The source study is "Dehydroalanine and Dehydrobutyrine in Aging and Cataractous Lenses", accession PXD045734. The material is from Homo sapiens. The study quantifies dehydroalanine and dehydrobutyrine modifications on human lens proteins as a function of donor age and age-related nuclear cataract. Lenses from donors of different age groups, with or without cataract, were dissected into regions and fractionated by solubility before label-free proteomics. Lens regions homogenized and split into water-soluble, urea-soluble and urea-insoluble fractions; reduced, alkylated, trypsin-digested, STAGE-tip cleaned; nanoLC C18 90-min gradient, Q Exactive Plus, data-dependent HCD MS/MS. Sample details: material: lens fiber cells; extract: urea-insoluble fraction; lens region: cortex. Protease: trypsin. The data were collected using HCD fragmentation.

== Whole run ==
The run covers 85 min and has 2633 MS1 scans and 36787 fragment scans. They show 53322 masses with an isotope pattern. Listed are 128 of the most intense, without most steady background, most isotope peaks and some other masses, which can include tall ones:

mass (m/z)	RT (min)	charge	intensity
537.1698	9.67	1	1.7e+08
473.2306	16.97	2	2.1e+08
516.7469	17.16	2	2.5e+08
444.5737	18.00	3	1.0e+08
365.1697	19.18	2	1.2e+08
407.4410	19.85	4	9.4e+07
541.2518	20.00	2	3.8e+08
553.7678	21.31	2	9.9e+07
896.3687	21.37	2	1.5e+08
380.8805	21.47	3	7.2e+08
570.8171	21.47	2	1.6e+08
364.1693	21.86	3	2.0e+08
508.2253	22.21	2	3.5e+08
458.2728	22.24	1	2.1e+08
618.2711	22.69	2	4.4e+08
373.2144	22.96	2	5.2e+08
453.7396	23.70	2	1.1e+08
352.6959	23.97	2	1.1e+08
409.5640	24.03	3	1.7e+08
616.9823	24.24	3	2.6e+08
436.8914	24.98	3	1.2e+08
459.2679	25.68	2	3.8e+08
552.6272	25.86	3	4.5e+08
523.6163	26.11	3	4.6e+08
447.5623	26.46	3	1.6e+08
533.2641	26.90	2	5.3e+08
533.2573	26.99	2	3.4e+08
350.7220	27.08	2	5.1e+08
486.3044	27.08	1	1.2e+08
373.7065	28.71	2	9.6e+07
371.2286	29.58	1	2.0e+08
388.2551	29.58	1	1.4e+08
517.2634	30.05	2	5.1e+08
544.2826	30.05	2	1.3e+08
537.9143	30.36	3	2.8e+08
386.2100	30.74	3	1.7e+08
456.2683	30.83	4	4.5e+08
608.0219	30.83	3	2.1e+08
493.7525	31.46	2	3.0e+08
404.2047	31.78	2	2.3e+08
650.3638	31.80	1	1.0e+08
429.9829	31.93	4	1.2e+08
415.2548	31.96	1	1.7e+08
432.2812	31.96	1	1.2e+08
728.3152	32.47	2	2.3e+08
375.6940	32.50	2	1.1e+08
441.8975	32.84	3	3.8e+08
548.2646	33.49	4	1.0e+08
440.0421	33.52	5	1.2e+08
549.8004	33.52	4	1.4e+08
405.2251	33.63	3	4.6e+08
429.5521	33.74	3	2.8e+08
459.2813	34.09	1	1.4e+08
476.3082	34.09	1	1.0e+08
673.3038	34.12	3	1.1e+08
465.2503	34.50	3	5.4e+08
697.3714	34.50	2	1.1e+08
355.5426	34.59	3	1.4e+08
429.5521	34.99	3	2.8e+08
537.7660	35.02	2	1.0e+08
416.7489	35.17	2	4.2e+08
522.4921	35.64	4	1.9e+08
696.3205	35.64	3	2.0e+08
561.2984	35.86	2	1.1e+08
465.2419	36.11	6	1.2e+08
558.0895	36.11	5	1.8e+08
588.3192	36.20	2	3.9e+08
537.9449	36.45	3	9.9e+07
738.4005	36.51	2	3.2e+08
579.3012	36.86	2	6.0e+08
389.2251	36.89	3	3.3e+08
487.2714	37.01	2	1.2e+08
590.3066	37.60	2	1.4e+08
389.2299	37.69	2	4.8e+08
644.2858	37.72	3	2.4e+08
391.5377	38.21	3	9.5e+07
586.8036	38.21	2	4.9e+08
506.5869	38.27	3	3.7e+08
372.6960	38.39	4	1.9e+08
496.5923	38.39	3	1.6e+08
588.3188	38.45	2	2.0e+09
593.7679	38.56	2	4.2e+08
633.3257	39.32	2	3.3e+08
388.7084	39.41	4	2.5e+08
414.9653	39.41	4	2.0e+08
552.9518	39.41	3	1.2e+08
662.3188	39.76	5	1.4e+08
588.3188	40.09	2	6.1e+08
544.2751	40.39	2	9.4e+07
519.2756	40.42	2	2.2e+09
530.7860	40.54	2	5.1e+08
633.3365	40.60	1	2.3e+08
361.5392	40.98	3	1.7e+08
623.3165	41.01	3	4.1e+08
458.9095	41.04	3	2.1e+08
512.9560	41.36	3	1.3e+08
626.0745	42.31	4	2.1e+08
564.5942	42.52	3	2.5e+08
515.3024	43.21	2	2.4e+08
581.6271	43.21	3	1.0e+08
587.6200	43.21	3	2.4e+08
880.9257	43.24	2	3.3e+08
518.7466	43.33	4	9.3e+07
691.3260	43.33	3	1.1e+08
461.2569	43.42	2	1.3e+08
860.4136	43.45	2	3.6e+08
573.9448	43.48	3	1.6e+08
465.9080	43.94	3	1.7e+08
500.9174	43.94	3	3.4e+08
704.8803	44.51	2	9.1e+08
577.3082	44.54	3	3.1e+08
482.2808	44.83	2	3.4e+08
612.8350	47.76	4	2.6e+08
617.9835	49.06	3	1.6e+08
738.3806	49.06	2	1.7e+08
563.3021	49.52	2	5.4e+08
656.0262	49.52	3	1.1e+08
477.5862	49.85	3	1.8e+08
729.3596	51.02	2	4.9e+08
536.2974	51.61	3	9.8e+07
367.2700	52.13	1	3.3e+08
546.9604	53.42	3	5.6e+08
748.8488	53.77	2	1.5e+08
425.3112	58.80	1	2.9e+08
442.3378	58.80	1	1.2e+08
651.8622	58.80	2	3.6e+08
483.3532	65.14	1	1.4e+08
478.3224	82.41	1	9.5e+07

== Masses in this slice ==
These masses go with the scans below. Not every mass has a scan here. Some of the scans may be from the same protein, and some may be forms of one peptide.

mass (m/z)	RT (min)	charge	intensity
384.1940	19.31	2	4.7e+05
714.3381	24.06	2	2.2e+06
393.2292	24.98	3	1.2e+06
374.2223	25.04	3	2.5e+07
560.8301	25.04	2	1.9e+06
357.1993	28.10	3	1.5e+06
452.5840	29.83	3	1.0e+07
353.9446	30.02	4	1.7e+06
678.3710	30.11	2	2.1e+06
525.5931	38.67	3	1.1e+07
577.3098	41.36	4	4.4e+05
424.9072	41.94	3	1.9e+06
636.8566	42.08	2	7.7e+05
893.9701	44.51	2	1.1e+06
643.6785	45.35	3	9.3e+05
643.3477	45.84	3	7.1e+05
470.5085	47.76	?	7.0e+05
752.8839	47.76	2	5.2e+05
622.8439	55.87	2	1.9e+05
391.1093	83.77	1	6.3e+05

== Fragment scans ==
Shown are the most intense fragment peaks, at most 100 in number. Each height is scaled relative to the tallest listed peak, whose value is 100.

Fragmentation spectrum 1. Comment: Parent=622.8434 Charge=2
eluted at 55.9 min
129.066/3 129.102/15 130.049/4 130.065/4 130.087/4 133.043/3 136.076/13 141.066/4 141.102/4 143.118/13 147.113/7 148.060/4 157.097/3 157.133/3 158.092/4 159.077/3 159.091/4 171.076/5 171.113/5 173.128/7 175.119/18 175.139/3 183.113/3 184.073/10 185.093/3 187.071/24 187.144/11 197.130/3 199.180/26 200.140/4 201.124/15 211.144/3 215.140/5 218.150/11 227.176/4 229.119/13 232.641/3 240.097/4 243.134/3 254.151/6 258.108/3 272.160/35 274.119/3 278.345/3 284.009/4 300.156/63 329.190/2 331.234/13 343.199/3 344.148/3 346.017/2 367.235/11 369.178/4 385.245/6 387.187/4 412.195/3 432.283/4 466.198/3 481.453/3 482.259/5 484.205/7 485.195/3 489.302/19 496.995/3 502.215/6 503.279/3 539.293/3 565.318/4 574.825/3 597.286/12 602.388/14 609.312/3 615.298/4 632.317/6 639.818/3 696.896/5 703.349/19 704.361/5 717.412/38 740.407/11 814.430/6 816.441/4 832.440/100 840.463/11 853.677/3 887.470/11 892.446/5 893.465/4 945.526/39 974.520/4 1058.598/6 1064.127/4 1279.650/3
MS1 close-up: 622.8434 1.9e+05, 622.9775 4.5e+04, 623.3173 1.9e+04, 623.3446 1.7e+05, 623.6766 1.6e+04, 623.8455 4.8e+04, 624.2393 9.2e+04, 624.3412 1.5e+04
Ions assigned: no ion series assigned
Candidate: no reliable match

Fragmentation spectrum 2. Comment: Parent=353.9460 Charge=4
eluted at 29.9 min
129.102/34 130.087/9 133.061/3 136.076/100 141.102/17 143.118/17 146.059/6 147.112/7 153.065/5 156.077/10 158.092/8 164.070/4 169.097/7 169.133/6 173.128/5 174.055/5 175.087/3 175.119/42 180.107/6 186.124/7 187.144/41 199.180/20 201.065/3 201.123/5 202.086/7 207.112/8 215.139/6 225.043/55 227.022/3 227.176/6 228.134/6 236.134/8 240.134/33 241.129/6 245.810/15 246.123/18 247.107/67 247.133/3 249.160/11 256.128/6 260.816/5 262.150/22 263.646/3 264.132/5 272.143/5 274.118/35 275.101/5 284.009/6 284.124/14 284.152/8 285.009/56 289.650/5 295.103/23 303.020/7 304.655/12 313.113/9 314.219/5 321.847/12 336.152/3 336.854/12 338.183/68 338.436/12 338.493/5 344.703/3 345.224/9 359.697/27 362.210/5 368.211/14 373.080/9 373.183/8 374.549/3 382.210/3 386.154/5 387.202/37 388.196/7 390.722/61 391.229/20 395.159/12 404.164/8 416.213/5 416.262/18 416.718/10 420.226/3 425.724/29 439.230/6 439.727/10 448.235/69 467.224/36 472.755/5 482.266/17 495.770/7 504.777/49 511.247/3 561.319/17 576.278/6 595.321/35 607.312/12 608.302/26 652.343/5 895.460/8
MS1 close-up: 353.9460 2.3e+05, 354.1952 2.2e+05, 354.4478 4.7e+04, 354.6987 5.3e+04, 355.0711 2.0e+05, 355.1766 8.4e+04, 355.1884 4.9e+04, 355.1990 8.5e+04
Ions assigned:
- 136.076: imm Y
- 158.092: y1-NH3
- 175.119: y1
- 260.816: y5^3+
- 264.132: a2
- 274.118: b2-H2O
- 275.101: b2-NH3
- 289.650: y4-NH3^2+
- 336.854: y7^3+
- 338.183: y2
- 374.549: y8^3+
- 382.210: y5-NH3^2+
- 387.202: b3-H2O
- 390.722: y5^2+
- 439.230: y6-H2O^2+
- 448.235: y6^2+
- 467.224: y3
- 495.770: y7-H2O^2+
- 504.777: y7^2+
- 561.319: y8^2+
- 595.321: y4
- 895.460: y6
Candidate: QYLLDK(+57.02)KEYR
Match confidence: toss-up
Close rivals: QYLLD(+57.02)KKEYR (long shot); QYLLDKK(+57.02)EYR (long shot)
Protein: Gamma-crystallin S (CRYGS, P22914), if the peptide is right

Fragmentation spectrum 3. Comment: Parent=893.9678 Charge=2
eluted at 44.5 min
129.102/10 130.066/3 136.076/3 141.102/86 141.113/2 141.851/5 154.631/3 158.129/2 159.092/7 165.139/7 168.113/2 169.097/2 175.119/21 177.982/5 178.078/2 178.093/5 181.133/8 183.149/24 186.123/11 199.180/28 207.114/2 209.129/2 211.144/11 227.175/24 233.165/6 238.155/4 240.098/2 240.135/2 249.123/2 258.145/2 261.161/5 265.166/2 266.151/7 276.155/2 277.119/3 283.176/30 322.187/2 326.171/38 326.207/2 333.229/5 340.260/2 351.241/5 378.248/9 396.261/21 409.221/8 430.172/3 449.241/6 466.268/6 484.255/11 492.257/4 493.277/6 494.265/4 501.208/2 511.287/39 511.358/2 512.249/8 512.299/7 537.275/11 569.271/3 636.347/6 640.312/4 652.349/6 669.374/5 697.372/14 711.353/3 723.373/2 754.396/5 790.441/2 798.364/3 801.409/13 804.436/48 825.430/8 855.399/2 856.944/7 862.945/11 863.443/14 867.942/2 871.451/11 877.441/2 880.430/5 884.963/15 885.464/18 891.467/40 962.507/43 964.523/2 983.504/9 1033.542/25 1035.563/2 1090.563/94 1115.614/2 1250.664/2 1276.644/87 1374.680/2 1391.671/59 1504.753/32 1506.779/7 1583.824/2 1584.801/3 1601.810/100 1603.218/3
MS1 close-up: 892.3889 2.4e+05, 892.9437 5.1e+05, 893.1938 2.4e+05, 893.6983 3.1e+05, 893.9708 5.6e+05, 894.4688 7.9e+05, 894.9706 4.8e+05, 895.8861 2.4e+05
Ions assigned:
- 141.102: internal-PA-CO
- 158.129: a1
- 159.092: imm W
- 169.097: internal-PA
- 175.119: y1
- 183.149: internal-PI-CO
- 186.123: b1
- 211.144: internal-PI
- 265.166: b2-H2O
- 266.151: b2-NH3
- 283.176: b2
- 322.187: y2
- 326.171: internal-PID
- 378.248: b3-H2O
- 396.261: b3
- 409.221: y3
- 430.172: internal-DWGA
- 492.257: b9^2+
- 493.277: b4-H2O
- 494.265: b4-NH3
- 511.287: b4
- 512.249: internal-PIDW
- 537.275: y4
- 569.271: internal-PIDWG
- 636.347: y5
- 640.312: internal-PIDWGA
- 669.374: a5
- 697.372: b5
- 754.396: b6
- 801.409: y15^2+
- 804.436: y7
- 825.430: b7
- 884.963: p-H2O^2+
- 885.464: p-H2O^2+ 13C
- 891.467: y8
- 962.507: y9
- 983.504: b9
- 1033.542: y10
- 1090.563: y11
- 1250.664: b12
- 1276.644: y12
- 1391.671: y13
- 1504.753: y14
- 1601.810: y15
Candidate: (+57.02)-KPIDWGAASPAVQSFR
Match confidence: likely
Close rivals: K(+57.02)PIDWGAASPAVQSFR (long shot)
Protein: Gamma-crystallin S (CRYGS, P22914)

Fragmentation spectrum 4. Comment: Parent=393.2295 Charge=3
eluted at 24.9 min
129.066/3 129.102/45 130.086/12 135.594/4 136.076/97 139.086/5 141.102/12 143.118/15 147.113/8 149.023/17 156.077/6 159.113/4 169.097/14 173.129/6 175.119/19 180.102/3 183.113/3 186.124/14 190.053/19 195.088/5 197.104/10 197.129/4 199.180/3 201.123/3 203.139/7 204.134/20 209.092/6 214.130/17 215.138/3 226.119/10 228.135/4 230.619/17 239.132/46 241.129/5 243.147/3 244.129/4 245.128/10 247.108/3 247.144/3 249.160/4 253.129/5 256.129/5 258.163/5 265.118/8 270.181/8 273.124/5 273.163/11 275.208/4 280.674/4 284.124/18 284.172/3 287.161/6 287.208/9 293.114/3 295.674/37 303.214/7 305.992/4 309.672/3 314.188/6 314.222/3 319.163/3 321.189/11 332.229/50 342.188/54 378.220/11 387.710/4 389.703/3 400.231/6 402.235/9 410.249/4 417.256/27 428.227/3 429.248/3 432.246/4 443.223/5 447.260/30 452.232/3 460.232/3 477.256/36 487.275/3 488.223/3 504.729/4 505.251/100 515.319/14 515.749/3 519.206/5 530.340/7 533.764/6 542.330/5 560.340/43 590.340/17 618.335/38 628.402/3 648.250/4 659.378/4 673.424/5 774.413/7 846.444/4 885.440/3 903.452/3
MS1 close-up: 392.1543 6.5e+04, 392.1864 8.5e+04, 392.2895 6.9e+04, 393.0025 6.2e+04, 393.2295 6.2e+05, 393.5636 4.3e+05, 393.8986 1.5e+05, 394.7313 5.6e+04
Ions assigned:
- 129.102: y1-H2O
- 130.086: y1-NH3
- 136.076: imm Y
- 147.113: y1
- 197.104: b2-NH3
- 214.130: b2
- 253.129: b4^2+
- 280.674: y4^2+
- 309.672: b5^2+
- 332.229: y2
- 342.188: b3
- 429.248: y3-H2O
- 447.260: y3
- 477.256: a4
- 488.223: b4-NH3
- 505.251: b4
- 542.330: y4-H2O
- 560.340: y4
- 590.340: a5
- 618.335: b5
- 673.424: y5
- 846.444: b7
Candidate: GRQYLLDK(+57.02)K
Match confidence: likely
Protein: Gamma-crystallin S (CRYGS, P22914), if the peptide is right

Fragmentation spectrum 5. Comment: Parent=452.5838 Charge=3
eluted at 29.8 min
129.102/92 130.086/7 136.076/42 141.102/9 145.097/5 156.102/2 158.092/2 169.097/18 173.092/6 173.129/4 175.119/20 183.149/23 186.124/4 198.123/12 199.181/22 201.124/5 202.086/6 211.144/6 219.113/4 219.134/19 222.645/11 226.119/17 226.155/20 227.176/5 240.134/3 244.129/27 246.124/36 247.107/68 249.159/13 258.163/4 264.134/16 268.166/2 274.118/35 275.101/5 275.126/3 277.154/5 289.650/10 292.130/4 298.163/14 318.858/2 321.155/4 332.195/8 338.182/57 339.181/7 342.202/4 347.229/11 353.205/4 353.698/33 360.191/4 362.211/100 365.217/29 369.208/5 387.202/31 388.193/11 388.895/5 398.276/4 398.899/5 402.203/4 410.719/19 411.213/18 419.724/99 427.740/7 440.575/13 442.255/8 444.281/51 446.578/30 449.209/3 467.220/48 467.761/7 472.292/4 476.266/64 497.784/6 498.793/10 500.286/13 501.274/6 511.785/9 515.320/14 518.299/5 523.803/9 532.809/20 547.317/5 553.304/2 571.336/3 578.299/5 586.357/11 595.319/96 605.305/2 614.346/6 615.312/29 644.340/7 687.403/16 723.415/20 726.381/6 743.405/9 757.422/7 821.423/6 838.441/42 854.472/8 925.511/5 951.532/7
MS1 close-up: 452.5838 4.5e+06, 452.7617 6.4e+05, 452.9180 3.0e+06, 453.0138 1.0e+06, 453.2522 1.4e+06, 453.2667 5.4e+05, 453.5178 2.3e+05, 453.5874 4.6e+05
Ions assigned:
- 136.076: imm Y
- 158.092: y1-NH3
- 175.119: y1
- 199.181: internal-LL-CO
- 227.176: internal-LL
- 244.129: internal-DK
- 249.159: internal-YL-CO
- 264.134: a2
- 274.118: b2-H2O
- 275.101: b2-NH3
- 277.154: internal-YL
- 289.650: y4-NH3^2+
- 292.130: b2
- 298.163: y4^2+
- 321.155: y2-NH3
- 338.182: y2
- 342.202: internal-LLD
- 353.205: y5-H2O^2+
- 353.698: y5-NH3^2+
- 362.211: y5^2+
- 387.202: b3-H2O
- 410.719: y6-H2O^2+
- 411.213: y6-NH3^2+
- 419.724: y6^2+
- 446.578: p-H2O^3+
- 449.209: y3-H2O
- 467.220: y3
- 476.266: y7^2+
- 500.286: b4-H2O
- 501.274: b4-NH3
- 518.299: b4
- 523.803: y8-H2O^2+
- 532.809: y8^2+
- 578.299: y4-NH3
- 595.319: y4
- 614.346: y9^2+
- 615.312: b5-H2O
- 723.415: y5
- 743.405: b6-H2O
- 821.423: y6-NH3
- 838.441: y6
- 951.532: y7
Candidate: QYLLDKKEYR
Match confidence: near certain
Protein: Gamma-crystallin S (CRYGS, P22914)

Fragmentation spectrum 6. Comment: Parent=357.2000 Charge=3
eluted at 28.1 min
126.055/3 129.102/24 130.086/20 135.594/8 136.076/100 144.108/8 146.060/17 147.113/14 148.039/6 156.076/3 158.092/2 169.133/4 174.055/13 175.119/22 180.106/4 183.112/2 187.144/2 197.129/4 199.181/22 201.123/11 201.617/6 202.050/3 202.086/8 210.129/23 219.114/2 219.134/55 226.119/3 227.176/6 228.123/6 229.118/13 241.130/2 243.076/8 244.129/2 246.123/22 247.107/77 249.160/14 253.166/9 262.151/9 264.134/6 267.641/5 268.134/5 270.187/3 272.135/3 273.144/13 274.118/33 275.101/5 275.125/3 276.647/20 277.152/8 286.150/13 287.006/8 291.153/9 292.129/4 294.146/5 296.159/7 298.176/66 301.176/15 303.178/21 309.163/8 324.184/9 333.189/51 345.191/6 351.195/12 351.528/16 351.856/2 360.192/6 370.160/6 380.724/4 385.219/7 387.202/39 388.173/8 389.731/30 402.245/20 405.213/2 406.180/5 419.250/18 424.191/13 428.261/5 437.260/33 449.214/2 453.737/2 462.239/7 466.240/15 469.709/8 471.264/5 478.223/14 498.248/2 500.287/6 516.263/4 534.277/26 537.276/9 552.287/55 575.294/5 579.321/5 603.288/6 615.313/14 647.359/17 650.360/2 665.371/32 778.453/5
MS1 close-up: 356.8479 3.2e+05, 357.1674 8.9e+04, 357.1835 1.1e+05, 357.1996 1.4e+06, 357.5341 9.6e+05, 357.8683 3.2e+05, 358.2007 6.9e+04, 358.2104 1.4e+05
Ions assigned: no ion series assigned
Candidate: no confident match

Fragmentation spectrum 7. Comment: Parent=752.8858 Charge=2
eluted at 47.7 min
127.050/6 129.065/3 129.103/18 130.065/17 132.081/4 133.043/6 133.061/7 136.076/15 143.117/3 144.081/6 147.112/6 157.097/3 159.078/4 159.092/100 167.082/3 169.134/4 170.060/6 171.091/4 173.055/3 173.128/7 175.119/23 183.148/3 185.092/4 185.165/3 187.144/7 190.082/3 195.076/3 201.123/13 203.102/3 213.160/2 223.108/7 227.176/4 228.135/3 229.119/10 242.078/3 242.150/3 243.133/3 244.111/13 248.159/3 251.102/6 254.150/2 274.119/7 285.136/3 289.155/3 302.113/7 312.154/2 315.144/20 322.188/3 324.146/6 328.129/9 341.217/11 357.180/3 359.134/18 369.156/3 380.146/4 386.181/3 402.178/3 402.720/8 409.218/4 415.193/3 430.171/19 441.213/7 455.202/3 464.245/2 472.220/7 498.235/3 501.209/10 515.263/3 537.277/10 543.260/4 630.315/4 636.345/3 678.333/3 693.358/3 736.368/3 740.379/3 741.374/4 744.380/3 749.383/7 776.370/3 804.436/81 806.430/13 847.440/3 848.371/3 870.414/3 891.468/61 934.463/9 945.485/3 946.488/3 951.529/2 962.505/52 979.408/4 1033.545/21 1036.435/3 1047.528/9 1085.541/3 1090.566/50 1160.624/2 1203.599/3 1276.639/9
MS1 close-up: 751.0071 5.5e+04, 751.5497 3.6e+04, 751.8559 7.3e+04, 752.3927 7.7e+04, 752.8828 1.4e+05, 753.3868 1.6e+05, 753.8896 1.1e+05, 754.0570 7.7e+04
Ions assigned:
- 129.065: internal-GA
- 157.097: internal-SP-CO
- 159.078: internal-AS
- 159.092: imm W
- 167.082: internal-SP-H2O
- 175.119: y1
- 185.092: internal-SP
- 201.123: a2
- 228.135: internal-VQ
- 229.119: b2
- 274.119: internal-DW-CO
- 302.113: internal-DW
- 315.144: internal-WGA
- 322.188: y2
- 359.134: internal-DWG
- 386.181: internal-WGAA
- 402.720: y7^2+
- 409.218: y3
- 415.193: b3
- 430.171: internal-DWGA
- 472.220: b4
- 515.263: a5
- 537.277: y4
- 543.260: b5
- 630.315: y12-NH3^2+
- 636.345: y5
- 804.436: y7
- 891.468: y8
- 945.485: y9-NH3
- 946.488: y9-NH3 13C
- 962.505: y9
- 1033.545: y10
- 1090.566: y11
- 1276.639: y12
Candidate: IDWGAASPAVQSFR
Match confidence: near certain
Protein: Gamma-crystallin S (CRYGS, P22914)

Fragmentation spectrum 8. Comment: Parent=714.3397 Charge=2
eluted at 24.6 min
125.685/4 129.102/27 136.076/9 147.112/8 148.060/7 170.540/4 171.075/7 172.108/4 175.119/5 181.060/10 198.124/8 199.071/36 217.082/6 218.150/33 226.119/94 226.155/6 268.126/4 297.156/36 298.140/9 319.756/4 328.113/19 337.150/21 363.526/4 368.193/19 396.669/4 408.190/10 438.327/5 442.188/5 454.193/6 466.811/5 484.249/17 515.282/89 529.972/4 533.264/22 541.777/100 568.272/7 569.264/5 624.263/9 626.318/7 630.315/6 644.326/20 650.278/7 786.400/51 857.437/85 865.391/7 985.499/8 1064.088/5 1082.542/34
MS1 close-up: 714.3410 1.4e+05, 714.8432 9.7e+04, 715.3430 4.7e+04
Ions assigned:
- 129.102: y1-H2O
- 147.112: y1
- 198.124: internal-PQ-CO
- 199.071: b2-H2O
- 217.082: b2
- 218.150: y2
- 226.119: internal-PQ
- 297.156: internal-PQA
- 298.140: internal-AEP
- 328.113: b3-H2O
- 368.193: internal-PQAA
- 484.249: y10-H2O^2+
- 515.282: y5
- 533.264: y11-NH3^2+
- 541.777: y11^2+
- 568.272: internal-PQAAAE
- 624.263: b6-H2O
- 626.318: y6-H2O
- 644.326: y6
- 786.400: y8
- 857.437: y9
- 985.499: y10
- 1082.542: y11
Candidate: ESEPQAAAEPAEAK
Match confidence: near certain
Protein: Brain acid soluble protein 1 (BASP1, P80723)

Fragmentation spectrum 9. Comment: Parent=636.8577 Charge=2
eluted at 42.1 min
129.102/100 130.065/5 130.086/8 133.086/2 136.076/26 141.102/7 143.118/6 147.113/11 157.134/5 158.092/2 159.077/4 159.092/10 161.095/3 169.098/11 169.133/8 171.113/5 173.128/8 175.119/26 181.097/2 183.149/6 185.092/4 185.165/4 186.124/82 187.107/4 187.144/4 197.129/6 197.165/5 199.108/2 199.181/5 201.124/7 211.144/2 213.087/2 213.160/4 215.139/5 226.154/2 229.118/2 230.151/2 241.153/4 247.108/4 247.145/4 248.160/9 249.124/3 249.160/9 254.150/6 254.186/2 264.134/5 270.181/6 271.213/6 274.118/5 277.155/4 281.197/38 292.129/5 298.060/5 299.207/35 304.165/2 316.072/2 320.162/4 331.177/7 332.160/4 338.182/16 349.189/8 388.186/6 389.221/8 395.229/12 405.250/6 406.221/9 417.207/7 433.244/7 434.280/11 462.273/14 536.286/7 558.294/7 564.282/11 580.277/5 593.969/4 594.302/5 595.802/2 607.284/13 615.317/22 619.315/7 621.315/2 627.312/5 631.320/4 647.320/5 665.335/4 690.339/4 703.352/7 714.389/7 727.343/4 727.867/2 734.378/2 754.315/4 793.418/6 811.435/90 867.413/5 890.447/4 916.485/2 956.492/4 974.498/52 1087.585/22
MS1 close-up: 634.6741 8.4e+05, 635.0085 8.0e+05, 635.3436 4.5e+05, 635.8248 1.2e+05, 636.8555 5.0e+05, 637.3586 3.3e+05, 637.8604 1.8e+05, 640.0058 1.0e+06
Ions assigned:
- 129.102: y1-H2O
- 130.086: y1-NH3
- 136.076: imm Y
- 147.113: y1
- 169.098: b2-NH3
- 169.133: internal-PV-CO
- 186.124: b2
- 197.129: internal-PV
- 230.151: y2-H2O
- 248.160: y2
- 249.124: internal-FT
- 249.160: internal-IY-CO
- 254.150: internal-PVG
- 271.213: a3
- 277.155: internal-IY
- 281.197: b3-H2O
- 299.207: b3
- 320.162: internal-VGY
- 395.229: y3
- 405.250: internal-KIY
- 406.221: y7^2+
- 434.280: a4
- 462.273: b4
- 558.294: y4
- 564.282: internal-PVGYF
- 615.317: y5
- 714.389: y6
- 793.418: y7-H2O
- 811.435: y7
- 956.492: y8-H2O
- 974.498: y8
- 1087.585: y9
Candidate: GKIYPVGYFTK
Match confidence: near certain
Protein: Corneodesmosin (CDSN, Q15517), a common contaminant

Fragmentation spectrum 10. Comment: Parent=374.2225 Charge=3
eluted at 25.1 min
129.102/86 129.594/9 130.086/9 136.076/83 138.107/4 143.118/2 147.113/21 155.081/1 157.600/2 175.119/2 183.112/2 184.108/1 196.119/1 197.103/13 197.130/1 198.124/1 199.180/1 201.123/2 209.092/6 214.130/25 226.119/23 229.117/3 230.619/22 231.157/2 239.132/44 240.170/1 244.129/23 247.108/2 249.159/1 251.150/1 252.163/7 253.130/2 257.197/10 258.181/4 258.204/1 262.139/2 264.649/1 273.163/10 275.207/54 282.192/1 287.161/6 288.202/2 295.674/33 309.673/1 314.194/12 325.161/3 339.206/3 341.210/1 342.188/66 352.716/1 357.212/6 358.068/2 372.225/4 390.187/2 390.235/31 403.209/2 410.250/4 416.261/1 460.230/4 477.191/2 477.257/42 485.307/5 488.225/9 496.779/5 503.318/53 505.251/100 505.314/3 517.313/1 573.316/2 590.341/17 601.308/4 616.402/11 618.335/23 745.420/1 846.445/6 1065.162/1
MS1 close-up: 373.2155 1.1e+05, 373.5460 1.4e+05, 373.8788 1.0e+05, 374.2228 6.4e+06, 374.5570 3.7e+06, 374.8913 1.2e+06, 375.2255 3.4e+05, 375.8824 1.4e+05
Ions assigned:
- 129.102: y1-H2O
- 129.594: y2-NH3^2+
- 130.086: y1-NH3
- 136.076: imm Y
- 138.107: y2^2+
- 147.113: y1
- 196.119: b2-H2O
- 197.103: b2-NH3
- 201.123: internal-LD-CO
- 214.130: b2
- 229.117: internal-LD
- 244.129: internal-DK
- 252.163: y4^2+
- 253.130: b4^2+
- 257.197: y2-H2O
- 258.181: y2-NH3
- 275.207: y2
- 309.673: b5^2+
- 314.194: a3
- 325.161: b3-NH3
- 342.188: b3
- 357.212: internal-LDK
- 372.225: y3-H2O
- 390.235: y3
- 477.257: a4
- 485.307: y4-H2O
- 488.225: b4-NH3
- 503.318: y4
- 505.251: b4
- 590.341: a5
- 601.308: b5-NH3
- 616.402: y5
- 618.335: b5
- 846.445: b7
Candidate: GRQYLLDKK
Match confidence: near certain
Protein: Gamma-crystallin S (CRYGS, P22914)

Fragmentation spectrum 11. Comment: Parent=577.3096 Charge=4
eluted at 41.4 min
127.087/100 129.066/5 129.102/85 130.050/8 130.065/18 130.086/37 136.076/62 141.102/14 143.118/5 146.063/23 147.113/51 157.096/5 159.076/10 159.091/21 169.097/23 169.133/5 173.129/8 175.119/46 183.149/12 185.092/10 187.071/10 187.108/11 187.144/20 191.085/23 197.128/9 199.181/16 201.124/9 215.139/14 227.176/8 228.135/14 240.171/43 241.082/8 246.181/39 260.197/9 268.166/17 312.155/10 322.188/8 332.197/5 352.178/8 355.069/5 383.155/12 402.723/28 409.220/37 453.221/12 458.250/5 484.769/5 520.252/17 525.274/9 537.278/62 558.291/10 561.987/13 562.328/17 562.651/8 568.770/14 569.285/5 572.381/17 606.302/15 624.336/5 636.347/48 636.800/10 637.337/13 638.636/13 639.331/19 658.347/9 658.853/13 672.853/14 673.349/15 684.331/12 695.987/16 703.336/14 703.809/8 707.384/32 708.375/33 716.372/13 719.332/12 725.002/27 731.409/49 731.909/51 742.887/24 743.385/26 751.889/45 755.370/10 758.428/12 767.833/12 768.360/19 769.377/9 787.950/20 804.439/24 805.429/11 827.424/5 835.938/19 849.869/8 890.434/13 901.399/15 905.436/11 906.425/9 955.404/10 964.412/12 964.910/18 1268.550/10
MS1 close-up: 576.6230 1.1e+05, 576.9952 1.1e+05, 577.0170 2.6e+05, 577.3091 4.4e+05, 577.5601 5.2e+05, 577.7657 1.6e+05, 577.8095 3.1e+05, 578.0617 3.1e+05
Relative to scan 7, this peptide measures about 801.45 Da heavier. Shared peaks include that scan's y1, y2, y3, y4, y5, y7 and y7^2+.
Ions assigned:
- 136.076: imm Y
- 159.091: imm W
- 175.119: y1
- 268.166: internal-PAV
- 322.188: y2
- 402.723: y7^2+
- 409.220: y3
- 520.252: y4-NH3
- 537.278: y4
- 636.347: y5
- 637.337: b10^2+
- 672.853: b11^2+
- 673.349: b11^2+ 13C
- 707.384: y6
- 708.375: b12^2+
- 742.887: b13-H2O^2+
- 743.385: b13-NH3^2+
- 751.889: b13^2+
- 804.439: y7
- 827.424: b15-NH3^2+
- 835.938: b15^2+
Candidate: KEYRKPIDWGAASPAVQSFR
Match confidence: near certain
Protein: Gamma-crystallin S (CRYGS, P22914)

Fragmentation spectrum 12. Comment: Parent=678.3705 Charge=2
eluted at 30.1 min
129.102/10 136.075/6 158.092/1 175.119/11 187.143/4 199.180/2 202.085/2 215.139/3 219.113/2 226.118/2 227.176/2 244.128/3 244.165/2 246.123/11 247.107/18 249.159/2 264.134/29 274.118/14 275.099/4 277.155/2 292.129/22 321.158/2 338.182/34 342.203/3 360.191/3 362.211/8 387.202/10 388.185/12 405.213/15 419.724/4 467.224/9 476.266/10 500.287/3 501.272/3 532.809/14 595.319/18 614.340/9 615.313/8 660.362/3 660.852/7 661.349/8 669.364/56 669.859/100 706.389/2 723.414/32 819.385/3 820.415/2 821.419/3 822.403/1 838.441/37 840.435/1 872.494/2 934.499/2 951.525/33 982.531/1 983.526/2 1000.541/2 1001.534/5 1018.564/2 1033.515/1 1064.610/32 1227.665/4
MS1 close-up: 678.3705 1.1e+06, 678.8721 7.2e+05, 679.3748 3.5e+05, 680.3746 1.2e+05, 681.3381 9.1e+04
The same neutral mass as scan 5, at another charge and at about the same time. The peaks in common include that scan's y5, y5^2+, y6, y6^2+, y7, y7^2+, y8^2+ and y9^2+.
Ions assigned:
- 136.075: imm Y
- 158.092: y1-NH3
- 175.119: y1
- 199.180: internal-LL-CO
- 227.176: internal-LL
- 244.128: internal-DK
- 249.159: internal-YL-CO
- 264.134: a2
- 274.118: b2-H2O
- 275.099: b2-NH3
- 277.155: internal-YL
- 292.129: b2
- 321.158: y2-NH3
- 338.182: y2
- 342.203: internal-LLD
- 362.211: y5^2+
- 387.202: b3-H2O
- 388.185: b3-NH3
- 405.213: b3
- 419.724: y6^2+
- 467.224: y3
- 476.266: y7^2+
- 500.287: b4-H2O
- 501.272: b4-NH3
- 532.809: y8^2+
- 595.319: y4
- 614.340: y9^2+
- 615.313: b5-H2O
- 669.364: p-H2O^2+
- 669.859: p-NH3^2+
- 706.389: y5-NH3
- 723.414: y5
- 821.419: y6-NH3
- 838.441: y6
- 872.494: b7-NH3
- 934.499: y7-NH3
- 951.525: y7
- 1000.541: b8-H2O
- 1001.534: b8-NH3
- 1018.564: b8
- 1064.610: y8
- 1227.665: y9
Candidate: QYLLDKKEYR
Match confidence: near certain
Protein: Gamma-crystallin S (CRYGS, P22914)

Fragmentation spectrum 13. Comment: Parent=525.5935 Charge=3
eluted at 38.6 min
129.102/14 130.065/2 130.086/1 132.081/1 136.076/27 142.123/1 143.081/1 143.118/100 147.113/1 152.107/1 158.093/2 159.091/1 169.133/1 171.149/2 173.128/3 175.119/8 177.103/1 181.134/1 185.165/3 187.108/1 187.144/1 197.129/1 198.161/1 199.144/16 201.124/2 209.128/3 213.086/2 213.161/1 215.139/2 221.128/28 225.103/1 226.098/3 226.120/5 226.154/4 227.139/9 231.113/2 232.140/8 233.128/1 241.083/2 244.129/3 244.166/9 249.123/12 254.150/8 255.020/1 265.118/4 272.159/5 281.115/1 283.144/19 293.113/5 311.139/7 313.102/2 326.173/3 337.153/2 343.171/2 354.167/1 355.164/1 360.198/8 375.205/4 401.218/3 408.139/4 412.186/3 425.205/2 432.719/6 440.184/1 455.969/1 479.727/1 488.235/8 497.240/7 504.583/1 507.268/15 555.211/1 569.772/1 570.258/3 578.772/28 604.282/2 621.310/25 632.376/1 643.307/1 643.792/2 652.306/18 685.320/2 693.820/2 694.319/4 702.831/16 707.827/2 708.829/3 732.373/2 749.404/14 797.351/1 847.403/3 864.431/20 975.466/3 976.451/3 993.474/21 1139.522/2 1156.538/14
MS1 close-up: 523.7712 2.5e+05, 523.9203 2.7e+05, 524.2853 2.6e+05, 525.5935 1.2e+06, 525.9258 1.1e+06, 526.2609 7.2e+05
Ions assigned:
- 136.076: imm Y
- 143.118: a1
- 158.093: y1-NH3
- 175.119: y1
- 221.128: internal-TF-CO
- 231.113: internal-TF-H2O
- 232.140: y2
- 244.129: internal-DK
- 244.166: a2
- 249.123: internal-TF
- 254.150: b2-H2O
- 265.118: internal-YE-CO
- 272.159: b2
- 283.144: internal-FY-CO
- 293.113: internal-YE
- 311.139: internal-FY
- 343.171: y3-NH3
- 360.198: y3
- 375.205: y6^2+
- 401.218: b3-H2O
- 408.139: internal-YED
- 412.186: internal-TFY
- 432.719: y7^2+
- 440.184: internal-FYE
- 488.235: y8-H2O^2+
- 497.240: y8^2+
- 507.268: y4
- 555.211: internal-FYED
- 569.772: y9-H2O^2+
- 570.258: y9-NH3^2+
- 578.772: y9^2+
- 604.282: y5-NH3
- 621.310: y5
- 643.307: y10-H2O^2+
- 643.792: y10-NH3^2+
- 652.306: y10^2+
- 693.820: y11-H2O^2+
- 694.319: y11-NH3^2+
- 702.831: y11^2+
- 732.373: y6-NH3
- 749.404: y6
- 847.403: y7-NH3
- 864.431: y7
- 975.466: y8-H2O
- 976.451: y8-NH3
- 993.474: y8
- 1156.538: y9
Candidate: (+57.02)-ITFYEDKNFQGR
Match confidence: very likely
Protein: Gamma-crystallin S (CRYGS, P22914)

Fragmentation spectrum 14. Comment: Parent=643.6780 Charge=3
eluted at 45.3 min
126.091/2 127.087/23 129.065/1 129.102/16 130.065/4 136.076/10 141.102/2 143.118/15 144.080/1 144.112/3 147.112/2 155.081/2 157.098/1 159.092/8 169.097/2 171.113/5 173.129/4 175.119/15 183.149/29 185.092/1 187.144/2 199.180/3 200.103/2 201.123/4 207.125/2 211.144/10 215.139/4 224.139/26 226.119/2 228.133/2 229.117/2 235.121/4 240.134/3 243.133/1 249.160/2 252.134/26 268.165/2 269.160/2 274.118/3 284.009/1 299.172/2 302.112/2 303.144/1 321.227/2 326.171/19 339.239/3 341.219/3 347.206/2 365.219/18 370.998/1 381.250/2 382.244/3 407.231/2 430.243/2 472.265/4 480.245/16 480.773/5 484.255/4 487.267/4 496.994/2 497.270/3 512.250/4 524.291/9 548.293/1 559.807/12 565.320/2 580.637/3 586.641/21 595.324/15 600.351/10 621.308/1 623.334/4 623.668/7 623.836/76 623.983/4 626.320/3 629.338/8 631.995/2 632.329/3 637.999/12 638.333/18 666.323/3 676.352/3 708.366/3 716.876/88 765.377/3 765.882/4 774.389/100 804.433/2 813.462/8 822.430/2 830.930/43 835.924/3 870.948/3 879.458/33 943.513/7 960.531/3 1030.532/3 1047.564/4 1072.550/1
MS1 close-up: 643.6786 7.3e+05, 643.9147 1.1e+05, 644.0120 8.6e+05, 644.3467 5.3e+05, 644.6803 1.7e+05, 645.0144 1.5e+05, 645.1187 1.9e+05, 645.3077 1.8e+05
Ions assigned:
- 129.065: internal-GA
- 141.102: internal-PA-CO
- 143.118: internal-AV-CO
- 144.112: a1
- 157.098: internal-SP-CO
- 159.092: imm W
- 169.097: internal-PA
- 171.113: internal-AV
- 175.119: y1
- 183.149: internal-PI-CO
- 185.092: internal-SP
- 200.103: internal-GAA
- 201.123: internal-ID-CO
- 211.144: internal-PI
- 228.133: internal-VQ
- 229.117: internal-ID
- 240.134: b4-H2O^2+
- 252.134: b2-NH3
- 268.165: internal-PAV
- 269.160: b2
- 274.118: internal-DW-CO
- 299.172: internal-AVQ
- 302.112: internal-DW
- 326.171: internal-PID
- 365.219: b3-NH3
- 382.244: b3
- 480.245: b4-NH3
- 480.773: y8^2+
- 497.270: b4
- 512.250: internal-PIDW
- 524.291: y9^2+
- 548.293: y4-NH3
- 559.807: y10^2+
- 565.320: y4
- 586.641: y16^3+
- 595.324: y11^2+
- 623.836: y12^2+
- 637.999: p-NH3^3+
- 638.333: p-NH3^3+ 13C
- 666.323: b5-NH3
- 676.352: y5-NH3
- 708.366: y13-NH3^2+
- 716.876: y13^2+
- 765.377: y14-H2O^2+
- 765.882: y14-NH3^2+
- 774.389: y14^2+
- 830.930: y15^2+
- 870.948: y16-NH3^2+
- 879.458: y16^2+
- 943.513: y8-NH3
- 960.531: y8
- 1030.532: y9-NH3
- 1047.564: y9
Candidate: K(+43.01)PIDWGAASPAVQSFRR
Match confidence: very likely
Protein: Gamma-crystallin S (CRYGS, P22914)

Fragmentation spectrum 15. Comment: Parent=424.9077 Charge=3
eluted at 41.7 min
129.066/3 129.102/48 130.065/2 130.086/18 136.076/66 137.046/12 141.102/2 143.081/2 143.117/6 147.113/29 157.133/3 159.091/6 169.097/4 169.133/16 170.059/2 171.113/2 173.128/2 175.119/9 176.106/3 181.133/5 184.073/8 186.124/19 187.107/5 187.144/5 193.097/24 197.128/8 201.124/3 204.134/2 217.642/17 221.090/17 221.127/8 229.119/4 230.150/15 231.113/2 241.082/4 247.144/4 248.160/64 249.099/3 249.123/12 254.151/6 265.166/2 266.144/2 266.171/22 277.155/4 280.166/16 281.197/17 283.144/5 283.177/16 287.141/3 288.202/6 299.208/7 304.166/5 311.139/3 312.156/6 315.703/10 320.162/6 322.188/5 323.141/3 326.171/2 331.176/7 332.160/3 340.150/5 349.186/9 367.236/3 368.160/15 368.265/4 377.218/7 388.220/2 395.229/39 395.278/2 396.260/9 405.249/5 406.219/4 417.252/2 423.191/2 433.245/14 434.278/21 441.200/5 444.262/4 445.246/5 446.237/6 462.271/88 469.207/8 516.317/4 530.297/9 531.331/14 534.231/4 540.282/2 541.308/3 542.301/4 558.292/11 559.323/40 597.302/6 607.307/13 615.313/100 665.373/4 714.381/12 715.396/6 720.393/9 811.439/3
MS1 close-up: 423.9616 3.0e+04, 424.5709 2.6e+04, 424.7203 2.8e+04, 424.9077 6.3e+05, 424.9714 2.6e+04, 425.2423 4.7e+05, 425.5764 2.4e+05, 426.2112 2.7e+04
Same neutral mass as scan 9, in a different charge state and at about the same time. The peaks in common include scan 9's y1, y2, y3, y4, y5, y6, y7 and y7^2+.
Ions assigned:
- 129.102: y1-H2O
- 130.086: y1-NH3
- 136.076: imm Y
- 141.102: b3-H2O^2+
- 147.113: y1
- 169.097: b2-NH3
- 169.133: internal-PV-CO
- 186.124: b2
- 193.097: internal-GY-CO
- 197.128: internal-PV
- 221.090: internal-GY
- 221.127: internal-FT-CO
- 230.150: y2-H2O
- 231.113: internal-FT-H2O
- 248.160: y2
- 249.123: internal-FT
- 254.151: internal-PVG
- 277.155: internal-IY
- 280.166: b5^2+
- 281.197: b3-H2O
- 283.144: internal-YF-CO
- 299.208: b3
- 311.139: internal-YF
- 320.162: internal-VGY
- 368.160: internal-GYF
- 377.218: y3-H2O
- 395.229: y3
- 405.249: internal-KIY
- 406.219: y7^2+
- 434.278: a4
- 444.262: b4-H2O
- 445.246: b4-NH3
- 462.271: b4
- 469.207: internal-GYFT
- 531.331: a5
- 540.282: y4-H2O
- 541.308: b5-H2O
- 542.301: b5-NH3
- 558.292: y4
- 559.323: b5
- 597.302: y5-H2O
- 615.313: y5
- 714.381: y6
- 811.439: y7
Candidate: GKIYPVGYFTK
Match confidence: near certain
Protein: Corneodesmosin (CDSN, Q15517), a common contaminant

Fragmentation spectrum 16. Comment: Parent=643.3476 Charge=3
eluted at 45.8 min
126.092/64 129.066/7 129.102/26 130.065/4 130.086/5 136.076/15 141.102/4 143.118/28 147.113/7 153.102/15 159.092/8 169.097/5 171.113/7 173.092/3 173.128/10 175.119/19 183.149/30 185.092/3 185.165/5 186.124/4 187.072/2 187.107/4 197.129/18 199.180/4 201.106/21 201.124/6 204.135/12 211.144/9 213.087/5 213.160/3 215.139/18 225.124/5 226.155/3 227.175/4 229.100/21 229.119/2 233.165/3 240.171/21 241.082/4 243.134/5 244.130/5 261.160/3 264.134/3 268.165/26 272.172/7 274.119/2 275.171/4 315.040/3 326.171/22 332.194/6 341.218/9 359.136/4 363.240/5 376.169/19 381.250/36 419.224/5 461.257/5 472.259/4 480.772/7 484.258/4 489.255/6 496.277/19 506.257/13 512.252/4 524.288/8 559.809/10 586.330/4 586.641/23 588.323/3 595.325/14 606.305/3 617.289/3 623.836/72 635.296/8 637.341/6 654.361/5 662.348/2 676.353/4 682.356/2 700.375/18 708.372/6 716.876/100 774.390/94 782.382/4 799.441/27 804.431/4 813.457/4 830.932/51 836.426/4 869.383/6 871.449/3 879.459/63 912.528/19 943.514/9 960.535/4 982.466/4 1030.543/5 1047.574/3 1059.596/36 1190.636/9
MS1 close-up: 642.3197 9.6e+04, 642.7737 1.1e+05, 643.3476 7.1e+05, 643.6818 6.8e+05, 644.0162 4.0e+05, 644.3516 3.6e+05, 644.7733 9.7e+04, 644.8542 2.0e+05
Relative to scan 14, this peptide measures about 0.99 Da lighter. Recurring here: scan 14's y10^2+, y11^2+, y12^2+, y13^2+, y14^2+, y15^2+, y16^2+ and y16^3+. Moved by the same mass: that scan's b2 to 268.165, b3 to 381.250, b4 to 496.277.
Ions assigned:
- 126.092: imm K(ac)-NH3
- 129.066: internal-GA
- 141.102: internal-PA-CO
- 143.118: a1
- 159.092: imm W
- 169.097: internal-PA
- 171.113: internal-AV
- 175.119: y1
- 183.149: internal-PI-CO
- 185.092: internal-SP
- 201.124: internal-ID-CO
- 211.144: internal-PI
- 229.119: internal-ID
- 240.171: a2
- 268.165: b2
- 326.171: internal-PID
- 359.136: internal-DWG
- 363.240: b3-H2O
- 381.250: b3
- 461.257: y3-NH3
- 472.259: y8-NH3^2+
- 480.772: y8^2+
- 496.277: b4
- 512.252: internal-PIDW
- 524.288: y9^2+
- 559.809: y10^2+
- 586.641: y16^3+
- 595.325: y11^2+
- 623.836: y12^2+
- 637.341: p-H2O^3+
- 654.361: a5
- 676.353: y5-NH3
- 682.356: b5
- 716.876: y13^2+
- 774.390: y14^2+
- 830.932: y15^2+
- 879.459: y16^2+
- 943.514: y8-NH3
- 960.535: y8
- 1030.543: y9-NH3
- 1047.574: y9
Candidate: K(+42.01)PIDWGAASPAVQSFRR
Match confidence: likely
Close rivals: (+42.01)-KPIDWGAASPAVQSFRR (long shot)
Protein: Gamma-crystallin S (CRYGS, P22914)

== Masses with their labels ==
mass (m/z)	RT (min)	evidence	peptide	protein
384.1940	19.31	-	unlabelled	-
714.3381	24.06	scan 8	ESEPQAAAEPAEAK	BASP1
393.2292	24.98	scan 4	GRQYLLDK(+57.02)K (uncertain)	CRYGS, if the peptide is right
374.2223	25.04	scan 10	GRQYLLDKK	CRYGS
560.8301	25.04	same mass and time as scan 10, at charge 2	GRQYLLDKK	CRYGS
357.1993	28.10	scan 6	unlabelled	-
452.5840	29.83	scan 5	QYLLDKKEYR	CRYGS
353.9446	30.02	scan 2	QYLLDK(+57.02)KEYR (uncertain)	CRYGS, if the peptide is right
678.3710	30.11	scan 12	QYLLDKKEYR	CRYGS
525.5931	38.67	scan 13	(+57.02)-ITFYEDKNFQGR	CRYGS
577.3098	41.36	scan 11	KEYRKPIDWGAASPAVQSFR	CRYGS
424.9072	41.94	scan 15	GKIYPVGYFTK	CDSN, a contaminant
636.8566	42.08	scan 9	GKIYPVGYFTK	CDSN, a contaminant
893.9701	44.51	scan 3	(+57.02)-KPIDWGAASPAVQSFR (site uncertain)	CRYGS
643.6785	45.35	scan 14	K(+43.01)PIDWGAASPAVQSFRR	CRYGS
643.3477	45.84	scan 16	K(+42.01)PIDWGAASPAVQSFRR (site uncertain)	CRYGS
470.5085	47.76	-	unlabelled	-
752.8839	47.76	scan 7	IDWGAASPAVQSFR	CRYGS
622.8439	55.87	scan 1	unlabelled	-
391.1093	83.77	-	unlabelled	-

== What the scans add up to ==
- Scans 3, 5, 7, 10, 11, 12, 13, 14 and 16: 7 peptides of Gamma-crystallin S (CRYGS, P22914). These scans cover residues 8-19 and 147-175 of its 178 residues. Scans 2 and 4 may belong here too.